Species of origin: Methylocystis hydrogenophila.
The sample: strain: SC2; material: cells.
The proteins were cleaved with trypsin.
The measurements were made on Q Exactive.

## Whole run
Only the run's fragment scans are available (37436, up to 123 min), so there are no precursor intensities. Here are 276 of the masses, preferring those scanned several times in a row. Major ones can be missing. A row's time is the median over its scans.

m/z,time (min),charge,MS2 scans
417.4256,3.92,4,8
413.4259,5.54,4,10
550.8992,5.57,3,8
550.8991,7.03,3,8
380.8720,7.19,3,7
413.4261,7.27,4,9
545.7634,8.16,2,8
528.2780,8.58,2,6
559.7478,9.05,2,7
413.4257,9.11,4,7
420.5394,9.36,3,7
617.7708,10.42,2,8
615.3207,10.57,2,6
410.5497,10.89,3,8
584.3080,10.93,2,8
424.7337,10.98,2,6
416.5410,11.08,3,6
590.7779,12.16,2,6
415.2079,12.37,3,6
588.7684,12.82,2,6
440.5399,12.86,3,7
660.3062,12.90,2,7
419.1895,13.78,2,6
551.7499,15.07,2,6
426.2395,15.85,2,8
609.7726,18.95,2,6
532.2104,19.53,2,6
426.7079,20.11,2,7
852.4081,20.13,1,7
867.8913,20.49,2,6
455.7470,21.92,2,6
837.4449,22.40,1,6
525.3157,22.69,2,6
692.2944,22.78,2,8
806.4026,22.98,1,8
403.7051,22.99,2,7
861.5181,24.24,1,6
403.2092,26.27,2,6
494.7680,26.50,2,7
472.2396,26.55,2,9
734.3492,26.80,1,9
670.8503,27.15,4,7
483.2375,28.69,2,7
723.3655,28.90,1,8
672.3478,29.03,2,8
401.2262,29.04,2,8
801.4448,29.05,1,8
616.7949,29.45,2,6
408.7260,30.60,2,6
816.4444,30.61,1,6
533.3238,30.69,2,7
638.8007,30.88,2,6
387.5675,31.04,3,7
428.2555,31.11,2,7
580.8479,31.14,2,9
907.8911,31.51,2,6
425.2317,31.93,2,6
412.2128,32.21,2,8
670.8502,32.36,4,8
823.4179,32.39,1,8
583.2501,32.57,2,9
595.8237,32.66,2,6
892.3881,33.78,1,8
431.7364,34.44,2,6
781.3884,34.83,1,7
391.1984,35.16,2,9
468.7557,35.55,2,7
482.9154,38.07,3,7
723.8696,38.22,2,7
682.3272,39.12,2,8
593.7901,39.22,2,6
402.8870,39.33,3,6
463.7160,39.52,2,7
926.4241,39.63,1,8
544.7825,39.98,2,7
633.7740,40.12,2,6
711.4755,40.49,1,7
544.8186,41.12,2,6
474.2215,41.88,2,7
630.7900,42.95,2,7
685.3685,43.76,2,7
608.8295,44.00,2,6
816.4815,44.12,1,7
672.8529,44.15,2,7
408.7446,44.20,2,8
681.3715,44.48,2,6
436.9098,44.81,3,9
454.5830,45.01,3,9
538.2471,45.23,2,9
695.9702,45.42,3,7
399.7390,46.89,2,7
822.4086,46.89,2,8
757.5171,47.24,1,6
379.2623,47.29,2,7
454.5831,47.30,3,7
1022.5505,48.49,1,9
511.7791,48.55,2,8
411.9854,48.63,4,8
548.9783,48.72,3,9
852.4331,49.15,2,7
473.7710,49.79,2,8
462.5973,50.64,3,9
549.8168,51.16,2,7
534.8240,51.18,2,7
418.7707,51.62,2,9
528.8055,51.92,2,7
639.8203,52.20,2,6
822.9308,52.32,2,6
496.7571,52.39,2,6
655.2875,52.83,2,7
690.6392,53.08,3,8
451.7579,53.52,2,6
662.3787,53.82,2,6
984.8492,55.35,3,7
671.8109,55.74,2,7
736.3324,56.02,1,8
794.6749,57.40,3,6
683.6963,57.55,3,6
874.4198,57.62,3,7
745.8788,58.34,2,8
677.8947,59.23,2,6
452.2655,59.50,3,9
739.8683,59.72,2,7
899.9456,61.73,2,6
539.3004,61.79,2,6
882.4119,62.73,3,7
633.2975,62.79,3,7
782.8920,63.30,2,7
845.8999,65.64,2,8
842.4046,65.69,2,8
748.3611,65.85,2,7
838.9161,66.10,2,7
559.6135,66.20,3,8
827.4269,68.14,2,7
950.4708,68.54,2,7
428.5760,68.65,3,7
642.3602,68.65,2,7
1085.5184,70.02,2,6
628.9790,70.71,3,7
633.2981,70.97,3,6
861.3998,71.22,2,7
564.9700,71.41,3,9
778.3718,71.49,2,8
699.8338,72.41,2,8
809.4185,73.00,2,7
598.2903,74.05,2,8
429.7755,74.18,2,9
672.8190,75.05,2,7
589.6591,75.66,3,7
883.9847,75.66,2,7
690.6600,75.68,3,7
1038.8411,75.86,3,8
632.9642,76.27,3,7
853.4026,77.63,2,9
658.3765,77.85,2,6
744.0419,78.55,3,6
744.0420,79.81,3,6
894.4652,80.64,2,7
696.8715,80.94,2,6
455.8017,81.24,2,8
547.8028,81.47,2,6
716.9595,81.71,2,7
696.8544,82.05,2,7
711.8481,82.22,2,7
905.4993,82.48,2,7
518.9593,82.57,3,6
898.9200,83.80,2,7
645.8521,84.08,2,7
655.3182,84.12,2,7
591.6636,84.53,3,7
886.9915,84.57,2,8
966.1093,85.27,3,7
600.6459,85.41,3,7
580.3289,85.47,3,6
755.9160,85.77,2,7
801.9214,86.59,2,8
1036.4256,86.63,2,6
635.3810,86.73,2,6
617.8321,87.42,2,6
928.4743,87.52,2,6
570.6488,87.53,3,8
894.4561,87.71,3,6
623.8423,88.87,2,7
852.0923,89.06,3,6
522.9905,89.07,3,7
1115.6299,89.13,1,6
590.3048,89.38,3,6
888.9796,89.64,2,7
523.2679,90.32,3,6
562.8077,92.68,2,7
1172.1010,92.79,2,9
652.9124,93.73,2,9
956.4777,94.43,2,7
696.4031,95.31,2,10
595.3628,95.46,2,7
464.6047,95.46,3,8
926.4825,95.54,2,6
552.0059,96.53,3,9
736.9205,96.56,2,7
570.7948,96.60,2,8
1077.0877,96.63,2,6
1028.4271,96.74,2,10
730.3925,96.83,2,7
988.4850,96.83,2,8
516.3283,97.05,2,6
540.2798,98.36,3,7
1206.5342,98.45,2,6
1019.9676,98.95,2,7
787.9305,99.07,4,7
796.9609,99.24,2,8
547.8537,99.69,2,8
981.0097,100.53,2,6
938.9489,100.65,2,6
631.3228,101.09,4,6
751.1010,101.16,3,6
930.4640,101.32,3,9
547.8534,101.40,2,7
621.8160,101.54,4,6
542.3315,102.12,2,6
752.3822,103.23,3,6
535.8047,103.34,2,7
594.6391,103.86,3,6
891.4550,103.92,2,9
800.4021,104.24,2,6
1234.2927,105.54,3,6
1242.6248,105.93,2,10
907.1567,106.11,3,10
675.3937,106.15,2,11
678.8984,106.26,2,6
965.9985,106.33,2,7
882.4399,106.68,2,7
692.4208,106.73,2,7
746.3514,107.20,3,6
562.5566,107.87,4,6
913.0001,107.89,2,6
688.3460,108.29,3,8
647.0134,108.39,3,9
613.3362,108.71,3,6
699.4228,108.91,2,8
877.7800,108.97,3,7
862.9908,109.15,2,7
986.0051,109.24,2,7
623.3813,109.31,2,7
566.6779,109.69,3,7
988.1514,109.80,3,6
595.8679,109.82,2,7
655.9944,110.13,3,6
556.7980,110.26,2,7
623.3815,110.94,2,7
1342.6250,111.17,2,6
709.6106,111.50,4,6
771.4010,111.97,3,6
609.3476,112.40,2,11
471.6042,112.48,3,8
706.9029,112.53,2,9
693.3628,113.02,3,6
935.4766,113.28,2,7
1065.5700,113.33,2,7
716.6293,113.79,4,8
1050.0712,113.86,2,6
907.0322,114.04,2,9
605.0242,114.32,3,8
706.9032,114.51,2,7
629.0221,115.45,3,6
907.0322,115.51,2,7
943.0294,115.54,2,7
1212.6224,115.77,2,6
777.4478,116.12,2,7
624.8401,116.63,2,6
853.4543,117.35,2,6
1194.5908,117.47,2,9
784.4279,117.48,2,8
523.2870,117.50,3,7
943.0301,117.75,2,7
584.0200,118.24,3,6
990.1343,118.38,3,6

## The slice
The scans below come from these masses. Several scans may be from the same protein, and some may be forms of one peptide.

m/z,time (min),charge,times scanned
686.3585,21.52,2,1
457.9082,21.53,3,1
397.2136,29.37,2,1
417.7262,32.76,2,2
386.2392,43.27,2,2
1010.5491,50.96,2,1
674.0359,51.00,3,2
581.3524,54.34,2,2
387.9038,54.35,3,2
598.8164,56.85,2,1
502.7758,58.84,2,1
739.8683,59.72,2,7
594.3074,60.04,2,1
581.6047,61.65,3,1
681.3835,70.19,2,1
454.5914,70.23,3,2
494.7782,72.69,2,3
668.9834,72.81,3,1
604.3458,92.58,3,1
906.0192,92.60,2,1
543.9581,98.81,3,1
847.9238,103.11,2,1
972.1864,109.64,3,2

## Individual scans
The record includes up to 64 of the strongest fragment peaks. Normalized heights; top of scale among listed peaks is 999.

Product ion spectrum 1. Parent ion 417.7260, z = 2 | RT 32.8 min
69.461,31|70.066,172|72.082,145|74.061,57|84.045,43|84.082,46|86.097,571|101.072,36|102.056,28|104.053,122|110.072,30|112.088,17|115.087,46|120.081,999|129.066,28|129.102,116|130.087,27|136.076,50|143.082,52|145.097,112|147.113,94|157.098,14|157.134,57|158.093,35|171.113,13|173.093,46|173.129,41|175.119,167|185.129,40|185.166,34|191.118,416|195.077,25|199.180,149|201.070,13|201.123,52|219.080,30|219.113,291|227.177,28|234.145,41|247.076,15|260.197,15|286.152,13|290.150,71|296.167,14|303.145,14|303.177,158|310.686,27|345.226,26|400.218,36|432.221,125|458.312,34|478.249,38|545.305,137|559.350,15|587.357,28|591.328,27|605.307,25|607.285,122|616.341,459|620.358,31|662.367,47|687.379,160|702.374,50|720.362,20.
Assignments: y1 +R = 175.119 | y2 +Q = 303.177 | y3 +E = 432.221 | y4 +L = 545.305 | y5 +A = 616.341 | y6 +A = 687.379 | b2 +FA = 219.113 | b3 +A = 290.150 | y1-17 = 158.093 | y2-17 = 286.152 | a2 = 191.118 | int AA-28 = 115.087 | int AA = 143.082 | int AL-28 = 157.134 | int AL = 185.129 | imm E-18 = 84.045 | imm L/I = 86.097 | imm Q = 101.072 | imm E = 102.056 | imm R-17 = 112.088 | imm F = 120.081
Potential peptides:
#1 FAALEQR: very strong, 99%
From: Uncharacterized protein (EHO51_16400, A0A3G8M9L8, Methylocystis rosea)

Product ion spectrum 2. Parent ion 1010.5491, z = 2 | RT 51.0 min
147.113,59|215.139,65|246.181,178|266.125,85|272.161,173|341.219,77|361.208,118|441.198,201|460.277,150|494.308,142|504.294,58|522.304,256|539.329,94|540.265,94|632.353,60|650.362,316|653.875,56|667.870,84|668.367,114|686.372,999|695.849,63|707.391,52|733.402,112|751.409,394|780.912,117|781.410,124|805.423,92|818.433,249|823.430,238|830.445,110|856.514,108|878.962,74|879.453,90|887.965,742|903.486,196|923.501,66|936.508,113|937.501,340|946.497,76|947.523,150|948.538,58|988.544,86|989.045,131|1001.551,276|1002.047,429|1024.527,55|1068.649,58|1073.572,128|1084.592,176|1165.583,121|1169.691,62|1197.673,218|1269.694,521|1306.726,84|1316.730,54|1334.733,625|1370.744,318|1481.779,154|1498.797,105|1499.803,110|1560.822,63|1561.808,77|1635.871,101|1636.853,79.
Assignments: y1 +K = 147.113 | y2 +V = 246.181 | y3 +D = 361.208 | y4 +V = 460.277 | y6 +PE = 686.372 | y7 +H = 823.430 | y8 +L = 936.508 | y9 +H = 1073.572 | y11 +PV = 1269.694 | y12 +T = 1370.744 | y13 +Q = 1498.797 | y14 +H = 1635.871 | y14^2 = 818.433 | y16^2 +GL = 903.486 | b2 +TL = 215.139 | b3 +G = 272.161 | b5 +LH = 522.304 | b6 +Q = 650.362 | b7 +T = 751.409 | b9 +PV = 947.523 | b10 +H = 1084.592 | b11 +L = 1197.673 | b12 +H = 1334.733 | b12^2 = 667.870 | b14 +PE = 1560.822 | b14^2 = 780.912 | b15^2 +V = 830.445 | b16^2 +D = 887.965 | b17^2 +V = 937.501 | y6-18 = 668.367 | y7-18 = 805.423 | y13-17 = 1481.779 | b5-18 = 504.294 | b6-18 = 632.353 | b7-18 = 733.402 | b12-18 = 1316.730 | b13-18^2 = 707.391 | b16-18^2 = 878.962 | b16-17^2 = 879.453 | a5 = 494.308 | precursor-18^2 = 1001.551 | precursor-17^2 = 1002.047 | int HQ = 266.125 | int PEVD = 441.198 | int PEVDV = 540.265 | b14^2 isotope = 781.410 | y13 isotope = 1499.803
Potential peptides:
#1 TLGLHQTPVHLHPEVDVK: very strong, 99%
From: Large ribosomal subunit protein bL9 (rplI, A0ABX6EFB0, Methylocystis rosea)

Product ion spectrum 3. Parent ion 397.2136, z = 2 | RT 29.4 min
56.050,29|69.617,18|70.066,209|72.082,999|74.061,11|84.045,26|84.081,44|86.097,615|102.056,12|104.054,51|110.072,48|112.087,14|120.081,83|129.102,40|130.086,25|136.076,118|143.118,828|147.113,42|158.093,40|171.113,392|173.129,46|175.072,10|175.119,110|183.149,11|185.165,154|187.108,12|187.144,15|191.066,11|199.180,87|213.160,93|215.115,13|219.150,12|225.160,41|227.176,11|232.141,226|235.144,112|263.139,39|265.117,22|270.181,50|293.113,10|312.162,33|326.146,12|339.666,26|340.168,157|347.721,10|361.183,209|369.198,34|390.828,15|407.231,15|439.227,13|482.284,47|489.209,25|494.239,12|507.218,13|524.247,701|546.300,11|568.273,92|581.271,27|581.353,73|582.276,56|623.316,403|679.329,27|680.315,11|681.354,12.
Assignments: y1 +R = 175.119 | y2 +G = 232.141 | y3 +E = 361.183 | y4 +Y = 524.247 | y5 +V = 623.316 | y5^2 = 312.162 | b2 +GL = 171.113 | b3 +V = 270.181 | y1-17 = 158.093 | y2-17 = 215.115 | y4-17 = 507.218 | a2 = 143.118 | int LV-28 = 185.165 | int LV = 213.160 | int VY-28 = 235.144 | int VY = 263.139 | int YE-28 = 265.117 | int YE = 293.113 | imm V = 72.082 | imm E-18 = 84.045 | imm L/I = 86.097 | imm E = 102.056 | imm R-17 = 112.087 | imm Y = 136.076
Potential peptides:
#1 GLVYEGR: very strong, 98%
From: Arginine--tRNA ligase (argS, A0A3G8M647, Methylocystis rosea)

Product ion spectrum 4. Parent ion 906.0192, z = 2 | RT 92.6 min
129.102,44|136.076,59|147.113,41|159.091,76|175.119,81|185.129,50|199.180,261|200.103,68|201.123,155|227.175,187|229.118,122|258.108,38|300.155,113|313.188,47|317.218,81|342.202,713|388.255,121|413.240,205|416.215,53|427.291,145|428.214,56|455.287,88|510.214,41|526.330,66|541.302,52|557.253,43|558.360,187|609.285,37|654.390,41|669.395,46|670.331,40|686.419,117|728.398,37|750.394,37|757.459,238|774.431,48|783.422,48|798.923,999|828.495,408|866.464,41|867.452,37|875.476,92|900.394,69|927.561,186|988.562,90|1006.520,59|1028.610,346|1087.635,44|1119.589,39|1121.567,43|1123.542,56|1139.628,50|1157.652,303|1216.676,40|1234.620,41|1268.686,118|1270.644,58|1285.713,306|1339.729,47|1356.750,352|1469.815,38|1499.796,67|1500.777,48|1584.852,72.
Assignments: y1 +K = 147.113 | y3 +GL = 317.218 | y4 +A = 388.255 | y6 +GL = 558.360 | y7 +Q = 686.419 | y8 +A = 757.459 | y9 +A = 828.495 | y10 +V = 927.561 | y11 +T = 1028.610 | y12 +E = 1157.652 | y13 +Q = 1285.713 | y14 +A = 1356.750 | y16 +DI = 1584.852 | b2 +LI = 227.175 | b3 +D = 342.202 | b4 +I = 455.287 | b7 +AQE = 783.422 | y1-18 = 129.102 | y7-17 = 669.395 | y13-17 = 1268.686 | y14-17 = 1339.729 | b8-18 = 866.464 | b8-17 = 867.452 | a2 = 199.180 | a4 = 427.291 | int IA = 185.129 | int AQ = 200.103 | int TV = 201.123 | int ID = 229.118 | int QE = 258.108 | int DIA = 300.155 | int IAQ = 313.188 | int IDIA = 413.240 | int DIAQ = 428.214
Potential peptides:
#1 LIDIAQETVAAQGLAGLK: very strong, 99%
From: WHG domain-containing protein (EHO51_15435, A0A3G8MB01, Methylocystis rosea)

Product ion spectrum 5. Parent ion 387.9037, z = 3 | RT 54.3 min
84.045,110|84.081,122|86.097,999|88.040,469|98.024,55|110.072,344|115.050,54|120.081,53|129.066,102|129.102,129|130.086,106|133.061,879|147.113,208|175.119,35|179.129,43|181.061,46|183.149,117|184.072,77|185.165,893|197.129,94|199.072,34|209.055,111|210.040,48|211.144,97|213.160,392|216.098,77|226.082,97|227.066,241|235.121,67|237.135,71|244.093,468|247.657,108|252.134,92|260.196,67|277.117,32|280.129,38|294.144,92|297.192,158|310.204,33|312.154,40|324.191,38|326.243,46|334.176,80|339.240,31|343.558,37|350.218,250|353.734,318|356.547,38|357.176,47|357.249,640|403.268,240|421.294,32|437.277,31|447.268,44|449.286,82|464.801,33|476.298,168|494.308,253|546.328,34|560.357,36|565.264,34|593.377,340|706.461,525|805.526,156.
Assignments: y1 +K = 147.113 | y2 +I = 260.196 | y3 +P = 357.249 | y3^2 = 179.129 | y4 +H = 494.308 | y4^2 = 247.657 | y5 +V = 593.377 | y5^2 = 297.192 | y6 +L = 706.461 | y6^2 = 353.734 | y7 +V = 805.526 | y7^2 = 403.268 | b2 +DQ = 244.093 | b3 +I = 357.176 | y1-18 = 129.102 | y1-17 = 130.086 | y3-18 = 339.240 | y4-18 = 476.298 | b2-18 = 226.082 | b2-17 = 227.066 | a1 = 88.040 | a2 = 216.098 | int PI-28 = 183.149 | int IV-28 = 185.165 | int PI = 211.144 | int IV = 213.160 | int HP = 235.121 | int VH = 237.135 | int IVL = 326.243 | int LVH = 350.218 | int LVHP = 447.268 | int VLVH = 449.286 | imm Q-17 = 84.045 | imm K-17 = 84.081 | imm L/I = 86.097 | imm H = 110.072
Potential peptides:
#1 DQIVLVHPIK: very strong, 99%
From: Large ribosomal subunit protein bL9 (rplI, A0ABX6EFB0, Methylocystis rosea)

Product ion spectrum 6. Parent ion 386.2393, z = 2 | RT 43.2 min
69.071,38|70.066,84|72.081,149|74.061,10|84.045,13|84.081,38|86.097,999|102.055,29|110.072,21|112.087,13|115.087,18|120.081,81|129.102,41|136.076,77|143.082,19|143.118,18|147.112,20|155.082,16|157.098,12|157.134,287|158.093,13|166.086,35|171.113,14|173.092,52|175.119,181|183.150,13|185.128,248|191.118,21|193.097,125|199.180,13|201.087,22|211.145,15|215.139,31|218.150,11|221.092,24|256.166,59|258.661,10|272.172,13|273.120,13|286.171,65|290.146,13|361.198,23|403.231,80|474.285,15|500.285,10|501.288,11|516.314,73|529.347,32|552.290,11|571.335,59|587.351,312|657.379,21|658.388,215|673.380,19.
Assignments: y1 +R = 175.119 | y2 +D = 290.146 | y3 +L = 403.231 | y4 +I = 516.314 | y4^2 = 258.661 | y5 +A = 587.351 | y6 +A = 658.388 | b2 +IA = 185.128 | b3 +A = 256.166 | y1-17 = 158.093 | y2-17 = 273.120 | a2 = 157.134 | int AA-28 = 115.087 | int AA = 143.082 | imm L/I = 86.097 | imm R-17 = 112.087
Potential peptides:
#1 IAAILDR: strong, 95%
From: Arginine--tRNA ligase (argS, A0A3G8M647, Methylocystis rosea)

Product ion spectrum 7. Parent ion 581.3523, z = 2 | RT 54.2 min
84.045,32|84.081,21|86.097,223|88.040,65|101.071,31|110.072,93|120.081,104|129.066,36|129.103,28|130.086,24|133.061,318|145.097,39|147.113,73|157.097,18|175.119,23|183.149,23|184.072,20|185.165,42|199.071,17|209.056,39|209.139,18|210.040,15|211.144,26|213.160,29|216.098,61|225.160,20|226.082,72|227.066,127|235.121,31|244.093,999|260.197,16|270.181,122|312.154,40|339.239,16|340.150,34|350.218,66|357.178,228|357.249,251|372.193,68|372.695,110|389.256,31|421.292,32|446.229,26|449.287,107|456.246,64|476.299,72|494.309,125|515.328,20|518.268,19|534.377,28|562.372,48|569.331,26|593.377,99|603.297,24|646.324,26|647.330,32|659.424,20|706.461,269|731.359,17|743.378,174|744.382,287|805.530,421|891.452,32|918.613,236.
Same neutral mass as scan 5, at another charge and at about the same time. Shared peaks include that scan's b3, y1, y2, y3, y4, y5, y6 and y7.
Assignments: y1 +K = 147.113 | y2 +I = 260.197 | y3 +P = 357.249 | y4 +H = 494.309 | y5 +V = 593.377 | y6 +L = 706.461 | y7 +V = 805.530 | y8 +I = 918.613 | b2 +DQ = 244.093 | b3 +I = 357.178 | b4 +V = 456.246 | b5 +L = 569.331 | y1-18 = 129.103 | y1-17 = 130.086 | y3-18 = 339.239 | y4-18 = 476.299 | y9-17^2 = 515.328 | b2-18 = 226.082 | b2-17 = 227.066 | b3-17 = 340.150 | a1 = 88.040 | a2 = 216.098 | int PI-28 = 183.149 | int IV-28 = 185.165 | int PI = 211.144 | int IV = 213.160 | int HP = 235.121 | int LVH = 350.218 | int VLVH = 449.287 | imm Q-17 = 84.045 | imm K-17 = 84.081 | imm L/I = 86.097 | imm Q = 101.071 | imm H = 110.072
Potential peptides:
#1 DQIVLVHPIK: very strong, 99%
From: Large ribosomal subunit protein bL9 (rplI, A0ABX6EFB0, Methylocystis rosea)

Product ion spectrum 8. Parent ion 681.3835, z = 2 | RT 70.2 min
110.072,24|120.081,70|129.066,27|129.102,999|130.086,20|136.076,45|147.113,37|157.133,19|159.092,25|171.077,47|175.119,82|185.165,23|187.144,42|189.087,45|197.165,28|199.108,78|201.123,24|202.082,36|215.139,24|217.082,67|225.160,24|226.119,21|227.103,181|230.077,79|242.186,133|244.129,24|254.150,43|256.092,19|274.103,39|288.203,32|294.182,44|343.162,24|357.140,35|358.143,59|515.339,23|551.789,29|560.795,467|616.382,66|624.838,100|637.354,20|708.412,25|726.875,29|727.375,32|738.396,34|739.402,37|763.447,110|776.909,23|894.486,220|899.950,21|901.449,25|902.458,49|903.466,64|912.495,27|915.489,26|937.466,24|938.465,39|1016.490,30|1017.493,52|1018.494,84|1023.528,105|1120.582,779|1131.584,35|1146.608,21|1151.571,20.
Assignments: y1 +R = 175.119 | y2 +L = 288.203 | y5 +TQV = 616.382 | y6 +F = 763.447 | y7 +M = 894.486 | y8 +E = 1023.528 | y9 +P = 1120.582 | y9^2 = 560.795 | y10^2 +K = 624.838 | b2 +LK = 242.186 | y9-18^2 = 551.789 | b2-17 = 225.160 | int PE-28 = 199.108 | int PE = 227.103 | int PEM = 358.143 | imm F = 120.081
Potential peptides:
#1 LKPEMFTQVLR: very strong, 99%
From: Arginine--tRNA ligase (argS, A0A3G8M647, Methylocystis rosea)

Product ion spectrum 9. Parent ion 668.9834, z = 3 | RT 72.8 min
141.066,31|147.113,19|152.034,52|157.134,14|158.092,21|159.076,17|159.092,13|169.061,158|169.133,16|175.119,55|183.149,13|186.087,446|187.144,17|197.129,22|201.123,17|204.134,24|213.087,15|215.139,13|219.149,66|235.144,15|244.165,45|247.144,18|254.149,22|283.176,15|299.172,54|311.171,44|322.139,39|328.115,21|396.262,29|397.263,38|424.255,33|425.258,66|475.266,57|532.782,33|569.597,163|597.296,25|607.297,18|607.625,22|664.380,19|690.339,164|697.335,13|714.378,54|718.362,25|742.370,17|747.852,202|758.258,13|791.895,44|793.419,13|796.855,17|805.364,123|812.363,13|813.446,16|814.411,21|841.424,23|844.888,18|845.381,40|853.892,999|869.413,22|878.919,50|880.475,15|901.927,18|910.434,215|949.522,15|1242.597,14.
Assignments: y1 +R = 175.119 | y5 = 664.380 | y6 +E = 793.419 | y7 +R = 949.522 | y7^2 = 475.266 | y8^2 +D = 532.782 | y9^2 +E = 597.296 | y10^2 +W = 690.339 | y11^2 +D = 747.852 | y12^2 +D = 805.364 | y13^2 +P = 853.892 | y13^3 = 569.597 | y14^2 +L = 910.434 | b2 +GQ = 186.087 | b3 +L = 299.172 | b7 = 812.363 | y12-17^2 = 796.855 | y13-18^2 = 844.888 | y13-17^2 = 845.381 | y14-17^2 = 901.927 | b2-17 = 169.061 | a2 = 158.092 | int TL-28 = 187.144 | int TL-18 = 197.129 | int PD = 213.087 | int TL = 215.139 | int PDD = 328.115 | int PDDWED = 758.258 | imm W = 159.092
Potential peptides:
#1 GQLPDDWEDREQTLFR: very strong, 99%
From: Arginine--tRNA ligase (argS, A0A3G8M647, Methylocystis rosea)

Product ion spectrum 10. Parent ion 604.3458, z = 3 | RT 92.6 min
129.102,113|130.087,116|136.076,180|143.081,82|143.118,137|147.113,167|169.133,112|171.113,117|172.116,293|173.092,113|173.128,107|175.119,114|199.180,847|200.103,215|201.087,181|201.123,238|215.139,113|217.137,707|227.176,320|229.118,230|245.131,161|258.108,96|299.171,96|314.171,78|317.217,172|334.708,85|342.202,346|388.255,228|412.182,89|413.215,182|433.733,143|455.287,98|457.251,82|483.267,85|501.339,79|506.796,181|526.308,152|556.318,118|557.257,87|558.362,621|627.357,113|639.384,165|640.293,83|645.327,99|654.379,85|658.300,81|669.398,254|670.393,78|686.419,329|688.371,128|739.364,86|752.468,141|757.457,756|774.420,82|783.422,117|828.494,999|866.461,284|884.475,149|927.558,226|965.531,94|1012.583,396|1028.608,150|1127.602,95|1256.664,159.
The same neutral mass as scan 4, at another charge and at about the same time. Shared peaks include that scan's y3, y4, y6, y7, y8, y9, y10 and y11.
Assignments: y1 +K = 147.113 | y3 +GL = 317.217 | y4 +A = 388.255 | y5 +L = 501.339 | y6 +G = 558.362 | y7 +Q = 686.419 | y8 +A = 757.457 | y9 +A = 828.494 | y10 +V = 927.558 | y11 +T = 1028.608 | b2 +LI = 227.176 | b3 +D = 342.202 | b4 +I = 455.287 | b6 +AQ = 654.379 | b7 +E = 783.422 | b8 +T = 884.475 | y1-18 = 129.102 | y1-17 = 130.087 | y7-17 = 669.398 | b8-18 = 866.461 | b9-18 = 965.531 | a2 = 199.180 | int AA = 143.081 | int VA-28 = 143.118 | int VA = 171.113 | int TV-28 = 173.128 | int AQ = 200.103 | int TV = 201.123 | int ID = 229.118 | int QE = 258.108 | int QGL = 299.171
Potential peptides:
#1 LIDIAQETVAAQGLAGLK: very strong, 99%
From: WHG domain-containing protein (EHO51_15435, A0A3G8MB01, Methylocystis rosea)

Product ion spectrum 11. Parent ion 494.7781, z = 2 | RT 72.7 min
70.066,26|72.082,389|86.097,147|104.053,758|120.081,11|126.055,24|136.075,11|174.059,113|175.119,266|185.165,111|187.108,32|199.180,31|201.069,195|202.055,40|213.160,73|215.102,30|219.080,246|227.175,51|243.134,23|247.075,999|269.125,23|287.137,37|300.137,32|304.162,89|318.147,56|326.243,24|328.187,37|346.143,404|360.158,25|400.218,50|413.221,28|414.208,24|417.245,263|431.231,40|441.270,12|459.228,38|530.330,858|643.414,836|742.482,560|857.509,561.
Assignments: y1 +R = 175.119 | y2 +E = 304.162 | y3 +L = 417.245 | y4 +L = 530.330 | y5 +I = 643.414 | y6 +V = 742.482 | y7 +D = 857.509 | b2 +MD = 247.075 | b3 +V = 346.143 | b4 +I = 459.228 | y2-17 = 287.137 | y3-17 = 400.218 | a2 = 219.080 | a3 = 318.147 | a4 = 431.231 | int VI-28 = 185.165 | int DV-28 = 187.108 | int IL-28 = 199.180 | int VI = 213.160 | int DV = 215.102 | int IL = 227.175 | int LE = 243.134 | int VIL = 326.243 | int DVI = 328.187 | int DVIL = 441.270 | imm V = 72.082 | imm L/I = 86.097 | imm M = 104.053
Potential peptides:
#1 MDVILLER: very strong, 99%
From: Large ribosomal subunit protein bL9 (rplI, A0ABX6EFB0, Methylocystis rosea)

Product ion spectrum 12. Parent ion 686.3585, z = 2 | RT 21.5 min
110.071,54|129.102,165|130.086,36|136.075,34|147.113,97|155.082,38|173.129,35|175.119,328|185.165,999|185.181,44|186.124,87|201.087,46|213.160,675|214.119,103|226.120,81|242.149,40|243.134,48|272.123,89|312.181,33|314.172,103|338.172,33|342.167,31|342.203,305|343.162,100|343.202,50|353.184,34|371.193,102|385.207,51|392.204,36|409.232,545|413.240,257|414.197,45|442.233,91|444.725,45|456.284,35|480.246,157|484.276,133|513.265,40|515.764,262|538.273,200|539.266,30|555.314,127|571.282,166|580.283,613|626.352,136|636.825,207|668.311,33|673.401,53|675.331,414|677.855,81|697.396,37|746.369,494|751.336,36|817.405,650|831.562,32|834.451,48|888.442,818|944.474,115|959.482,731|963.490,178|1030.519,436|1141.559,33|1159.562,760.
Assignments: y1 +R = 175.119 | y2 +H = 312.181 | y3 +P = 409.232 | y4 +E = 538.273 | y5 +H = 675.331 | y6 +A = 746.369 | y7 +A = 817.405 | y8 +A = 888.442 | y8^2 = 444.725 | y9 +A = 959.482 | y9^2 = 480.246 | y10 +A = 1030.519 | y10^2 = 515.764 | y11 +E = 1159.562 | y11^2 = 580.283 | y12^2 +I = 636.825 | b2 +VI = 213.160 | b3 +E = 342.203 | b4 +A = 413.240 | b5 +A = 484.276 | b6 +A = 555.314 | b7 +A = 626.352 | b8 +A = 697.396 | b9 +H = 834.451 | b10 +E = 963.490 | y3-17 = 392.204 | y11-18 = 1141.559 | y11-18^2 = 571.282 | a2 = 185.165 | a5 = 456.284 | precursor-17^2 = 677.855 | int EA = 201.087 | int AAA = 214.119 | int IE = 243.134 | int EAA = 272.123 | int IEA = 314.172 | int EAAA = 343.162 | int IEAA = 385.207 | imm H = 110.071
Potential peptides:
#1 VIEAAAAAHEPHR: very strong, 99%
From: Arginine--tRNA ligase (argS, A0A3G8M647, Methylocystis rosea)

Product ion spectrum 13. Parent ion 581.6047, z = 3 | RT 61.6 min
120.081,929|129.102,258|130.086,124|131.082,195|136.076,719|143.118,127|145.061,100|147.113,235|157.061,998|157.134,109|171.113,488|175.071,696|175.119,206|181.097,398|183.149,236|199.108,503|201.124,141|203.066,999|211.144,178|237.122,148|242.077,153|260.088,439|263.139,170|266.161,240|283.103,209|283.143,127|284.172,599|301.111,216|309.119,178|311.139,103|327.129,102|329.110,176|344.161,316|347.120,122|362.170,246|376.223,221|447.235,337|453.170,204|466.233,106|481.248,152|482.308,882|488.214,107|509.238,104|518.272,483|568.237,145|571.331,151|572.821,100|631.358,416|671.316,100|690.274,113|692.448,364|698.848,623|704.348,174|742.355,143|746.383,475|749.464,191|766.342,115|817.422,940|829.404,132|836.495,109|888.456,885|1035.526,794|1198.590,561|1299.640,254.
Assignments: y1 +K = 147.113 | y2 +H = 284.172 | y3 +Y = 447.235 | y4 +A = 518.272 | y5 +I = 631.358 | y6 +D = 746.383 | y7 +A = 817.422 | y8 +A = 888.456 | y9 +F = 1035.526 | y10 +Y = 1198.590 | y11 +T = 1299.640 | y12^2 +P = 698.848 | b2 +SD = 203.066 | b3 +G = 260.088 | b4 +S = 347.120 | y1-18 = 129.102 | y1-17 = 130.086 | y2-18 = 266.161 | b3-18 = 242.077 | b4-18 = 329.110 | b7-18 = 690.274 | a2 = 175.071 | int GS = 145.061 | int PT-28 = 171.113 | int PT-18 = 181.097 | int PT = 199.108 | int YF-28 = 283.143 | int YF = 311.139 | int PTY-18 = 344.161 | int PTY = 362.170 | int PTYF = 509.238 | imm F = 120.081 | imm Y = 136.076
Potential peptides:
#1 SDGSPTYFAADIAYHK: very strong, 99%
From: Arginine--tRNA ligase (argS, A0A3G8M647, Methylocystis rosea)

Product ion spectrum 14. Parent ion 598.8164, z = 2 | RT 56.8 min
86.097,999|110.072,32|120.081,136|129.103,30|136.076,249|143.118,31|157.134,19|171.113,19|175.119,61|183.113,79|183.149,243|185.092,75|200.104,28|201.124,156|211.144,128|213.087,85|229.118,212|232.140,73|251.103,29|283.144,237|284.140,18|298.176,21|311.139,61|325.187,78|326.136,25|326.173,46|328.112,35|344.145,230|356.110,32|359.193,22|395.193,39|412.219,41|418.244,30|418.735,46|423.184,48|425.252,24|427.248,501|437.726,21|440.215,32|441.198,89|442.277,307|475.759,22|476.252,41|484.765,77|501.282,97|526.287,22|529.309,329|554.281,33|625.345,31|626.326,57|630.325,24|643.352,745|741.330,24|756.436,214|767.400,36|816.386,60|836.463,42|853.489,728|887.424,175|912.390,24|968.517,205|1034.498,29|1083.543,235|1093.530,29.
Assignments: nothing assigned
Potential peptides: unassigned

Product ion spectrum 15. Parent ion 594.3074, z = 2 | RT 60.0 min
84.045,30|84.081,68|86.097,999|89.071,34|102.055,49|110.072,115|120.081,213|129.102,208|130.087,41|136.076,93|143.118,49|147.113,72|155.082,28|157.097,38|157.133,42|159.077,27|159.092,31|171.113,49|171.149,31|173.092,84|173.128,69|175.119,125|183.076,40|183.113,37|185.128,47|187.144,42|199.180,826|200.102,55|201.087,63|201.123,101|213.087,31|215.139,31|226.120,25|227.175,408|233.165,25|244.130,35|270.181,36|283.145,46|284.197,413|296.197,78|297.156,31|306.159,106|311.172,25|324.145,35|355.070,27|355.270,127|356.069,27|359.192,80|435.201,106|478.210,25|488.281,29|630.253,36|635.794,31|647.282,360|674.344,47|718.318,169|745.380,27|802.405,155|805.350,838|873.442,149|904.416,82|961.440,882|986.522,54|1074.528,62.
Assignments: y1 +R = 175.119 | y2 +M = 306.159 | y3 +E = 435.201 | y5 +PD = 647.282 | y5^2 = 324.145 | y6 +A = 718.318 | y7 +S = 805.350 | y8 +V = 904.416 | y9 +G = 961.440 | y10 +L = 1074.528 | b2 +LL = 227.175 | b3 +G = 284.197 | y5-17 = 630.253 | a2 = 199.180 | int GV-28 = 129.102 | int LG-28 = 143.118 | int GV = 157.097 | int SA = 159.077 | int LG = 171.113 | int PD = 213.087 | int GVS-18 = 226.120 | int GVS = 244.130 | int LGV = 270.181 | imm E-18 = 84.045 | imm L/I = 86.097 | imm E = 102.055
Potential peptides:
#1 LLGVSAPDEMR: very strong, 99%
From: Arginine--tRNA ligase (argS, A0A3G8M647, Methylocystis rosea)

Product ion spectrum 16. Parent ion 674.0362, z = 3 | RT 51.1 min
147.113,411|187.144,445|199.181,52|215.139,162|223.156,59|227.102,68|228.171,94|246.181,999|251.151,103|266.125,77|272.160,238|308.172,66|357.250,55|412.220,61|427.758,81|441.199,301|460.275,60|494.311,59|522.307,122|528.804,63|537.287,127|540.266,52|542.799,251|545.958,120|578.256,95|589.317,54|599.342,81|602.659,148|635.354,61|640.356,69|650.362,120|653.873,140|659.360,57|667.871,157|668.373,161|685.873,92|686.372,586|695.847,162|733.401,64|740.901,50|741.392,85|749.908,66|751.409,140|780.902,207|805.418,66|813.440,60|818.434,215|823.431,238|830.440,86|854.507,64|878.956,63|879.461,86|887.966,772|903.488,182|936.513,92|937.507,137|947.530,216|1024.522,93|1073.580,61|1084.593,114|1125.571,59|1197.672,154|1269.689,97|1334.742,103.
The same neutral mass as scan 2, in a different charge state and at about the same time. Shared peaks include that scan's y4, y6, y7, y8, y9, y11, y14^2 and y16^2.
Assignments: y1 +K = 147.113 | y2 +V = 246.181 | y4 +VD = 460.275 | y5 +E = 589.317 | y6 +P = 686.372 | y7 +H = 823.431 | y7^2 = 412.220 | y8 +L = 936.513 | y9 +H = 1073.580 | y9^2 = 537.287 | y11 +PV = 1269.689 | y11^2 = 635.354 | y12^2 +T = 685.873 | y13^2 +Q = 749.908 | y14^2 +H = 818.434 | y16^2 +GL = 903.488 | y16^3 = 602.659 | y17^3 +L = 640.356 | b2 +TL = 215.139 | b3 +G = 272.160 | b5 +LH = 522.307 | b6 +Q = 650.362 | b7 +T = 751.409 | b9 +PV = 947.530 | b10 +H = 1084.593 | b10^2 = 542.799 | b11 +L = 1197.672 | b11^2 = 599.342 | b12 +H = 1334.742 | b12^2 = 667.871 | b16^2 = 887.966 | b17^2 +V = 937.507 | y2-18 = 228.171 | y7-18 = 805.418 | y13-18^2 = 740.901 | y13-17^2 = 741.392 | b7-18 = 733.401 | b12-17^2 = 659.360 | b16-18^2 = 878.956 | b16-17^2 = 879.461 | a2 = 187.144 | a5 = 494.311 | int LH-28 = 223.156 | int PE = 227.102 | int LH = 251.151 | int HQ = 266.125 | int GLH = 308.172 | int PEVD = 441.199 | int PEVDV = 540.266 | b12^2 isotope = 668.373
Potential peptides:
#1 TLGLHQTPVHLHPEVDVK: very strong, 99%
From: Large ribosomal subunit protein bL9 (rplI, A0ABX6EFB0, Methylocystis rosea)

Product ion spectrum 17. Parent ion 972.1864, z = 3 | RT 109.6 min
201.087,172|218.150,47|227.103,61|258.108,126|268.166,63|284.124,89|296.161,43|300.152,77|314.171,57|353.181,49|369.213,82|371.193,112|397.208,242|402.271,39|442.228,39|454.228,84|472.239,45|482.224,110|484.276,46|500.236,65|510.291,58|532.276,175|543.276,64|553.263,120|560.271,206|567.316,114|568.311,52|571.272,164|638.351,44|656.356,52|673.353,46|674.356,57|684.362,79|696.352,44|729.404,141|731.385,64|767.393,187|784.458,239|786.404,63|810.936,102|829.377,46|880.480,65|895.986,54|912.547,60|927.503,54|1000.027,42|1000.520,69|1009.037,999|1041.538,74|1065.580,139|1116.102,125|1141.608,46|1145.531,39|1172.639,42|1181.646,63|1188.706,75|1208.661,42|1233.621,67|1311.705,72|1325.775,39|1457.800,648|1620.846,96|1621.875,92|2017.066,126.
Assignments: y2 +AK = 218.150 | y4 +AL = 402.271 | y8 = 784.458 | y9 +K = 912.547 | y11 +YL = 1188.706 | y14 +PGD = 1457.800 | y14^2 = 729.404 | y15^2 +Y = 810.936 | y17^2 +GL = 895.986 | y19 +PE = 2017.066 | y19^2 = 1009.037 | y20^2 +I = 1065.580 | y21^2 +T = 1116.102 | y22^2 +I = 1172.639 | b2 +EA = 201.087 | b3 +L = 314.171 | b4 +G = 371.193 | b5 +E = 500.236 | b6 +A = 571.272 | b7 +I = 684.362 | y19-18^2 = 1000.027 | y19-17^2 = 1000.520 | b3-18 = 296.161 | b4-18 = 353.181 | b5-18 = 482.224 | b6-18 = 553.263 | b8-18 = 767.393 | b9-18 = 880.480 | a5 = 472.239 | a6 = 543.276 | int PE = 227.103 | int GEA = 258.108 | int PEG = 284.124 | int IPEG = 397.208 | int PVGEA = 454.228 | int PEGLY = 560.271 | int PVGEAL = 567.316 | int PGDYLK = 674.356
Potential peptides:
#1 EALGEAITIPEGLYPGDYLKPVGEALAK: very strong, 99%
From: Arginine--tRNA ligase (argS, A0A3G8M647, Methylocystis rosea)

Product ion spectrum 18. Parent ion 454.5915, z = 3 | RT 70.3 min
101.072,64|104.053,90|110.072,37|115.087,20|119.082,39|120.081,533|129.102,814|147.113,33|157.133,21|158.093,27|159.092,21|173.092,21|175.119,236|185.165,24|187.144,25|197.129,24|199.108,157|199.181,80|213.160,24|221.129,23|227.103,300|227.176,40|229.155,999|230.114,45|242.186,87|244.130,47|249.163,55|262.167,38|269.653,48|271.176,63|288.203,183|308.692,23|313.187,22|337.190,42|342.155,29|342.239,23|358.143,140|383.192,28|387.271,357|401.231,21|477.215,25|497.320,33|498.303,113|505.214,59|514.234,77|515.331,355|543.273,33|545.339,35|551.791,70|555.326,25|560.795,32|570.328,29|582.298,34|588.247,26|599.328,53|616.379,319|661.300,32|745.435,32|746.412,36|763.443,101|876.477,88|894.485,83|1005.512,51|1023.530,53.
Same neutral mass as scan 8, in a different charge state and at about the same time. Shared peaks include scan 8's b2, y1, y2, y5, y6, y7, y8 and y9^2.
Assignments: y1 +R = 175.119 | y2 +L = 288.203 | y3 +V = 387.271 | y4 +Q = 515.331 | y5 +T = 616.379 | y5^2 = 308.692 | y6 +F = 763.443 | y7 +M = 894.485 | y8 +E = 1023.530 | y9^2 +P = 560.795 | b2 +LK = 242.186 | b5 +PEM = 599.328 | y1-17 = 158.093 | y2-17 = 271.176 | y4-18 = 497.320 | y4-17 = 498.303 | y6-18 = 745.435 | y7-18 = 876.477 | y8-18 = 1005.512 | y9-18^2 = 551.791 | b5-17 = 582.298 | int VL-28 = 185.165 | int PE-28 = 199.108 | int VL = 213.160 | int PE = 227.103 | int TQ = 230.114 | int PEM = 358.143 | int PEMF = 505.214 | imm Q = 101.072 | imm M = 104.053 | imm F = 120.081
Potential peptides:
#1 LKPEMFTQVLR: very strong, 98%
From: Arginine--tRNA ligase (argS, A0A3G8M647, Methylocystis rosea)

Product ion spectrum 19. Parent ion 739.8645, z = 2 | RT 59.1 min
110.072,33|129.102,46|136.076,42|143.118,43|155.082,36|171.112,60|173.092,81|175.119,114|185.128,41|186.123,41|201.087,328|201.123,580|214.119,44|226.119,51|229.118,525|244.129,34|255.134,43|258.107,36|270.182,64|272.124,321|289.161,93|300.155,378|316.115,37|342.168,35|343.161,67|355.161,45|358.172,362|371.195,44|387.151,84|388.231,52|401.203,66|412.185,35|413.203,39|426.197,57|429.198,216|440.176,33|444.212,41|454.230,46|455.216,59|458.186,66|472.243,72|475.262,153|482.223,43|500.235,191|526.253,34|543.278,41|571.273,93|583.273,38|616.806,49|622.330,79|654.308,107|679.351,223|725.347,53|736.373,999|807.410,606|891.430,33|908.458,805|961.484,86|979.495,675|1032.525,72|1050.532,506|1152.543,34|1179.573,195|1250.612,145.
Assignments: y1 +R = 175.119 | y2 +N = 289.161 | y3 +V = 388.231 | y4 +S = 475.262 | y5 +F = 622.330 | y6 +G = 679.351 | y7 +G = 736.373 | y8 +A = 807.410 | y9 +T = 908.458 | y10 +A = 979.495 | y11 +A = 1050.532 | y12 +E = 1179.573 | y13 +A = 1250.612 | b2 +DI = 229.118 | b3 +A = 300.155 | b4 +E = 429.198 | b5 +A = 500.235 | b6 +A = 571.273 | y9-17 = 891.430 | y10-18 = 961.484 | y11-18 = 1032.525 | y13-18^2 = 616.806 | b5-18 = 482.223 | b7-18 = 654.308 | b8-18 = 725.347 | a2 = 201.123 | a4 = 401.203 | a5 = 472.243 | a6 = 543.278 | int AT-18 = 155.082 | int AT = 173.092 | int IA = 185.128 | int VN-28 = 186.123 | int AE = 201.087 | int VN = 214.119 | int AAT-18 = 226.119 | int AAT = 244.129 | int AEA = 272.124 | int AEAA = 343.161
Potential peptides:
#1 DIAEAATAGGFSVNR: very strong, 99%
From: Large ribosomal subunit protein bL9 (rplI, A0ABX6EFB0, Methylocystis rosea)

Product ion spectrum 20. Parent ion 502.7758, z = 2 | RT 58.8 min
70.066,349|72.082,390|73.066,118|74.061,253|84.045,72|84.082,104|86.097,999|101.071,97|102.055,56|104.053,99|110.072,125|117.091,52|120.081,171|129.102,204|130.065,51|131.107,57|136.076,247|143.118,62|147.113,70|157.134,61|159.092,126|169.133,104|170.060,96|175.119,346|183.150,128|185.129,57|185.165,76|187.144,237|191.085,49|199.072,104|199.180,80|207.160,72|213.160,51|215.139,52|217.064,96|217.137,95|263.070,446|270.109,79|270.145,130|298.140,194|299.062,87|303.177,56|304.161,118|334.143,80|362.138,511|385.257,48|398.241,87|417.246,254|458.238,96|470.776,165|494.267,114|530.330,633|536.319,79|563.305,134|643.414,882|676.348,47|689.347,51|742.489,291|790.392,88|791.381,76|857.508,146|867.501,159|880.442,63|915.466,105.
Against scan 11, the neutral mass is about 16.00 Da heavier. Shared peaks include that scan's y1, y2, y3, y4, y5, y6 and y7. Moved by the same mass: scan 11's b2 to 263.070, b3 to 362.138.
Assignments: y1 +R = 175.119 | y2 +E = 304.161 | y3 +L = 417.246 | y4 +L = 530.330 | y5 +I = 643.414 | y6 +V = 742.489 | y7 +D = 857.508 | b2 +M(ox)D = 263.070 | b3 +V = 362.138 | b2-64 = 199.072 | b3-64 = 298.140 | a3 = 334.143 | precursor-64^2 = 470.776 | precursor-17^2 = 494.267 | int VI-28 = 185.165 | int VI = 213.160 | imm V = 72.082 | imm E-18 = 84.045 | imm L/I = 86.097 | imm E = 102.055 | imm M = 104.053
Potential peptides:
#1 M(ox)DVILLER: very strong, 99%
From: Large ribosomal subunit protein bL9 (rplI, A0ABX6EFB0, Methylocystis rosea)

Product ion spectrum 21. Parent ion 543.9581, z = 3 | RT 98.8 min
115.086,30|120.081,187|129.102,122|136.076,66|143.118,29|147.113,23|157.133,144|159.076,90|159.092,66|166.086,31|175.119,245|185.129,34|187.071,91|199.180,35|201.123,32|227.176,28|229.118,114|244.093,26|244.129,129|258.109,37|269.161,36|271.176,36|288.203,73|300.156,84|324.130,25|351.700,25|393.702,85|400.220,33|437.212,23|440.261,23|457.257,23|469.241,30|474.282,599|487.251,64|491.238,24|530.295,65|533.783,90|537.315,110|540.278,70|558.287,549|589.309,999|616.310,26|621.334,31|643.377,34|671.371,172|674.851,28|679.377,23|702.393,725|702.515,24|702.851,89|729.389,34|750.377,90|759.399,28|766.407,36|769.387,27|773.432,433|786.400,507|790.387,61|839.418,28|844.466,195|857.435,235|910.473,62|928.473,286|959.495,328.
Assignments: y1 +R = 175.119 | y2 +L = 288.203 | y3 +W = 474.282 | y4 +D = 589.309 | y5 +I = 702.393 | y5^2 = 351.700 | y6 +A = 773.432 | y7 +A = 844.466 | y8 +D = 959.495 | b2 +KD = 244.129 | b4 +GV = 400.220 | b5 +S = 487.251 | b6 +A = 558.287 | b7 +I = 671.371 | b8 +D = 786.400 | b8^2 = 393.702 | b9 +A = 857.435 | b10 +A = 928.473 | y2-17 = 271.176 | y3-17 = 457.257 | b5-18 = 469.241 | b6-18 = 540.278 | b9-18 = 839.418 | a6 = 530.295 | a7 = 643.377 | int AI-28 = 157.133 | int SA = 159.076 | int AI = 185.129 | int DA = 187.071 | int ID-28 = 201.123 | int ID = 229.118 | int DAA = 258.109 | int AID = 300.156 | imm W = 159.092
Potential peptides:
#1 KDGVSAIDAAIDWLR: very strong, 99%
From: Arginine--tRNA ligase (argS, A0A3G8M647, Methylocystis rosea)

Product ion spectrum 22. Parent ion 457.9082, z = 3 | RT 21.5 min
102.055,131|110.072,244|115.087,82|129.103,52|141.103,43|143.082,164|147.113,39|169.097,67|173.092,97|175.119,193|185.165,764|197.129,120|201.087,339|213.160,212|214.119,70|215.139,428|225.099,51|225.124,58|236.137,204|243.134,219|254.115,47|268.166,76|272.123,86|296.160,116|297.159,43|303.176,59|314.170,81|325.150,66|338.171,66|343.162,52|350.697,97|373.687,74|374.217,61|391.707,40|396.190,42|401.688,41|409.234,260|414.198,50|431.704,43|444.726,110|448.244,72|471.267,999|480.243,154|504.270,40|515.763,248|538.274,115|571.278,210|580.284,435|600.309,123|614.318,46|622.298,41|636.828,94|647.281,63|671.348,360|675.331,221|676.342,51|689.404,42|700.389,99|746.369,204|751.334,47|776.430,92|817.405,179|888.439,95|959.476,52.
Same neutral mass as scan 12, in a different charge state and at about the same time. Recurring here: scan 12's y7, y8, y8^2, y9, y9^2, y10^2, y11^2 and y12^2.
Assignments: y1 +R = 175.119 | y3 +PH = 409.234 | y4 +E = 538.274 | y5 +H = 675.331 | y5^2 = 338.171 | y6 +A = 746.369 | y6^2 = 373.687 | y7 +A = 817.405 | y8 +A = 888.439 | y8^2 = 444.726 | y9 +A = 959.476 | y9^2 = 480.243 | y10^2 +A = 515.763 | y11^2 +E = 580.284 | y12^2 +I = 636.828 | b2 +VI = 213.160 | y11-18^2 = 571.278 | a2 = 185.165 | int AA-28 = 115.087 | int AA = 143.082 | int EA-28 = 173.092 | int EA = 201.087 | int AAA = 214.119 | int IE-28 = 215.139 | int IE-18 = 225.124 | int IE = 243.134 | int EAA-18 = 254.115 | int EAA = 272.123 | int IEA-18 = 296.160 | int IEA = 314.170 | int EAAA = 343.162 | imm E = 102.055 | imm H = 110.072
Potential peptides:
#1 VIEAAAAAHEPHR: very strong, 99%
From: Arginine--tRNA ligase (argS, A0A3G8M647, Methylocystis rosea)

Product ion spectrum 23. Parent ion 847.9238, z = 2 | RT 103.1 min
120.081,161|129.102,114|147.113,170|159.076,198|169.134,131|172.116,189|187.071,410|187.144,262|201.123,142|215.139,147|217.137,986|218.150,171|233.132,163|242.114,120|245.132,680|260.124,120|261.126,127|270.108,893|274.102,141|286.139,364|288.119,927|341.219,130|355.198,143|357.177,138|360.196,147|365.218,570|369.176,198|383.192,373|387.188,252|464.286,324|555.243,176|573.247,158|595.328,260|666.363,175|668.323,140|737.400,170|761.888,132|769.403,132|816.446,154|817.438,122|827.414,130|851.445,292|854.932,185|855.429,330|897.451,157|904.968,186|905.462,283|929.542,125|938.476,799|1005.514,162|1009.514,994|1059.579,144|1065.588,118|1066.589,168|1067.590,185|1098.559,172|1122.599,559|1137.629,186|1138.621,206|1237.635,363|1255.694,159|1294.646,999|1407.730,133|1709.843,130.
Assignments: y1 +K = 147.113 | y2 +A = 218.150 | y3 +F = 365.218 | y4 +V = 464.286 | y5 +M = 595.328 | y6 +A = 666.363 | y7 +A = 737.400 | y8 +N = 851.445 | y9 +S = 938.476 | y10 +A = 1009.514 | y11 +L = 1122.599 | y12 +D = 1237.635 | y13 +G = 1294.646 | y14 +L = 1407.730 | b2 +DA = 187.071 | b3 +T = 288.119 | b6 +LGD = 573.247 | y1-18 = 129.102 | y2-17 = 201.123 | b3-18 = 270.108 | b4-18 = 383.192 | b6-18 = 555.243 | b7-18 = 668.323 | a2 = 159.076 | a3 = 260.124 | int TL-28 = 187.144 | int TL = 215.139 | int LGD = 286.139 | int GDLA = 357.177 | int TLGD = 387.188 | imm F = 120.081
Potential peptides:
#1 DATLGDLASNAAMVFAK: very strong, 99%
From: Arginine--tRNA ligase (argS, A0A3G8M647, Methylocystis rosea)

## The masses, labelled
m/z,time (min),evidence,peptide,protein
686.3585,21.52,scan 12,VIEAAAAAHEPHR,argS
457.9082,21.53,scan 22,VIEAAAAAHEPHR,argS
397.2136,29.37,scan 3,GLVYEGR,argS
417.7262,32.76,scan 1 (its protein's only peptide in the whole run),FAALEQR,Uncharacterized protein (A0A3G8M9L8) (rests on one peptide)
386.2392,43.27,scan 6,IAAILDR,argS
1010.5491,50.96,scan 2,TLGLHQTPVHLHPEVDVK,rplI
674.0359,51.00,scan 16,TLGLHQTPVHLHPEVDVK,rplI
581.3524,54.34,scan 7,DQIVLVHPIK,rplI
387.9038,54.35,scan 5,DQIVLVHPIK,rplI
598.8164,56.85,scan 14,unknown,-
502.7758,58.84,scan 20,M(ox)DVILLER,rplI
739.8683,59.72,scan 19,DIAEAATAGGFSVNR,rplI
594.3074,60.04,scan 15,LLGVSAPDEMR,argS
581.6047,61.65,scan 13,SDGSPTYFAADIAYHK,argS
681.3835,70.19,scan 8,LKPEMFTQVLR,argS
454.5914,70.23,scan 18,LKPEMFTQVLR,argS
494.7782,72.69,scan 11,MDVILLER,rplI
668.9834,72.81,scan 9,GQLPDDWEDREQTLFR,argS
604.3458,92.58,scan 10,LIDIAQETVAAQGLAGLK,WHG domain-containing protein (A0A3G8MB01)
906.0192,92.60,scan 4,LIDIAQETVAAQGLAGLK,WHG domain-containing protein (A0A3G8MB01)
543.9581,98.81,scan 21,KDGVSAIDAAIDWLR,argS
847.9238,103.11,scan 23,DATLGDLASNAAMVFAK,argS
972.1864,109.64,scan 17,EALGEAITIPEGLYPGDYLKPVGEALAK,argS

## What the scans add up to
- Scans 2, 5, 7, 11, 16, 19 and 20: 4 peptides of Large ribosomal subunit protein bL9 (rplI, A0ABX6EFB0, Methylocystis rosea). These scans cover residues 1-8 and 97-139 of its 187 residues.
- Scans 3, 6, 8, 9, 12, 13, 15, 17, 18, 21, 22 and 23: 10 peptides of Arginine--tRNA ligase (argS, A0A3G8M647, Methylocystis rosea). These scans cover residues 11-17, 39-55, 96-106, 194-221, 275-289, 292-298, 304-319, 334-349, 515-527 and 583-593 of its 593 residues.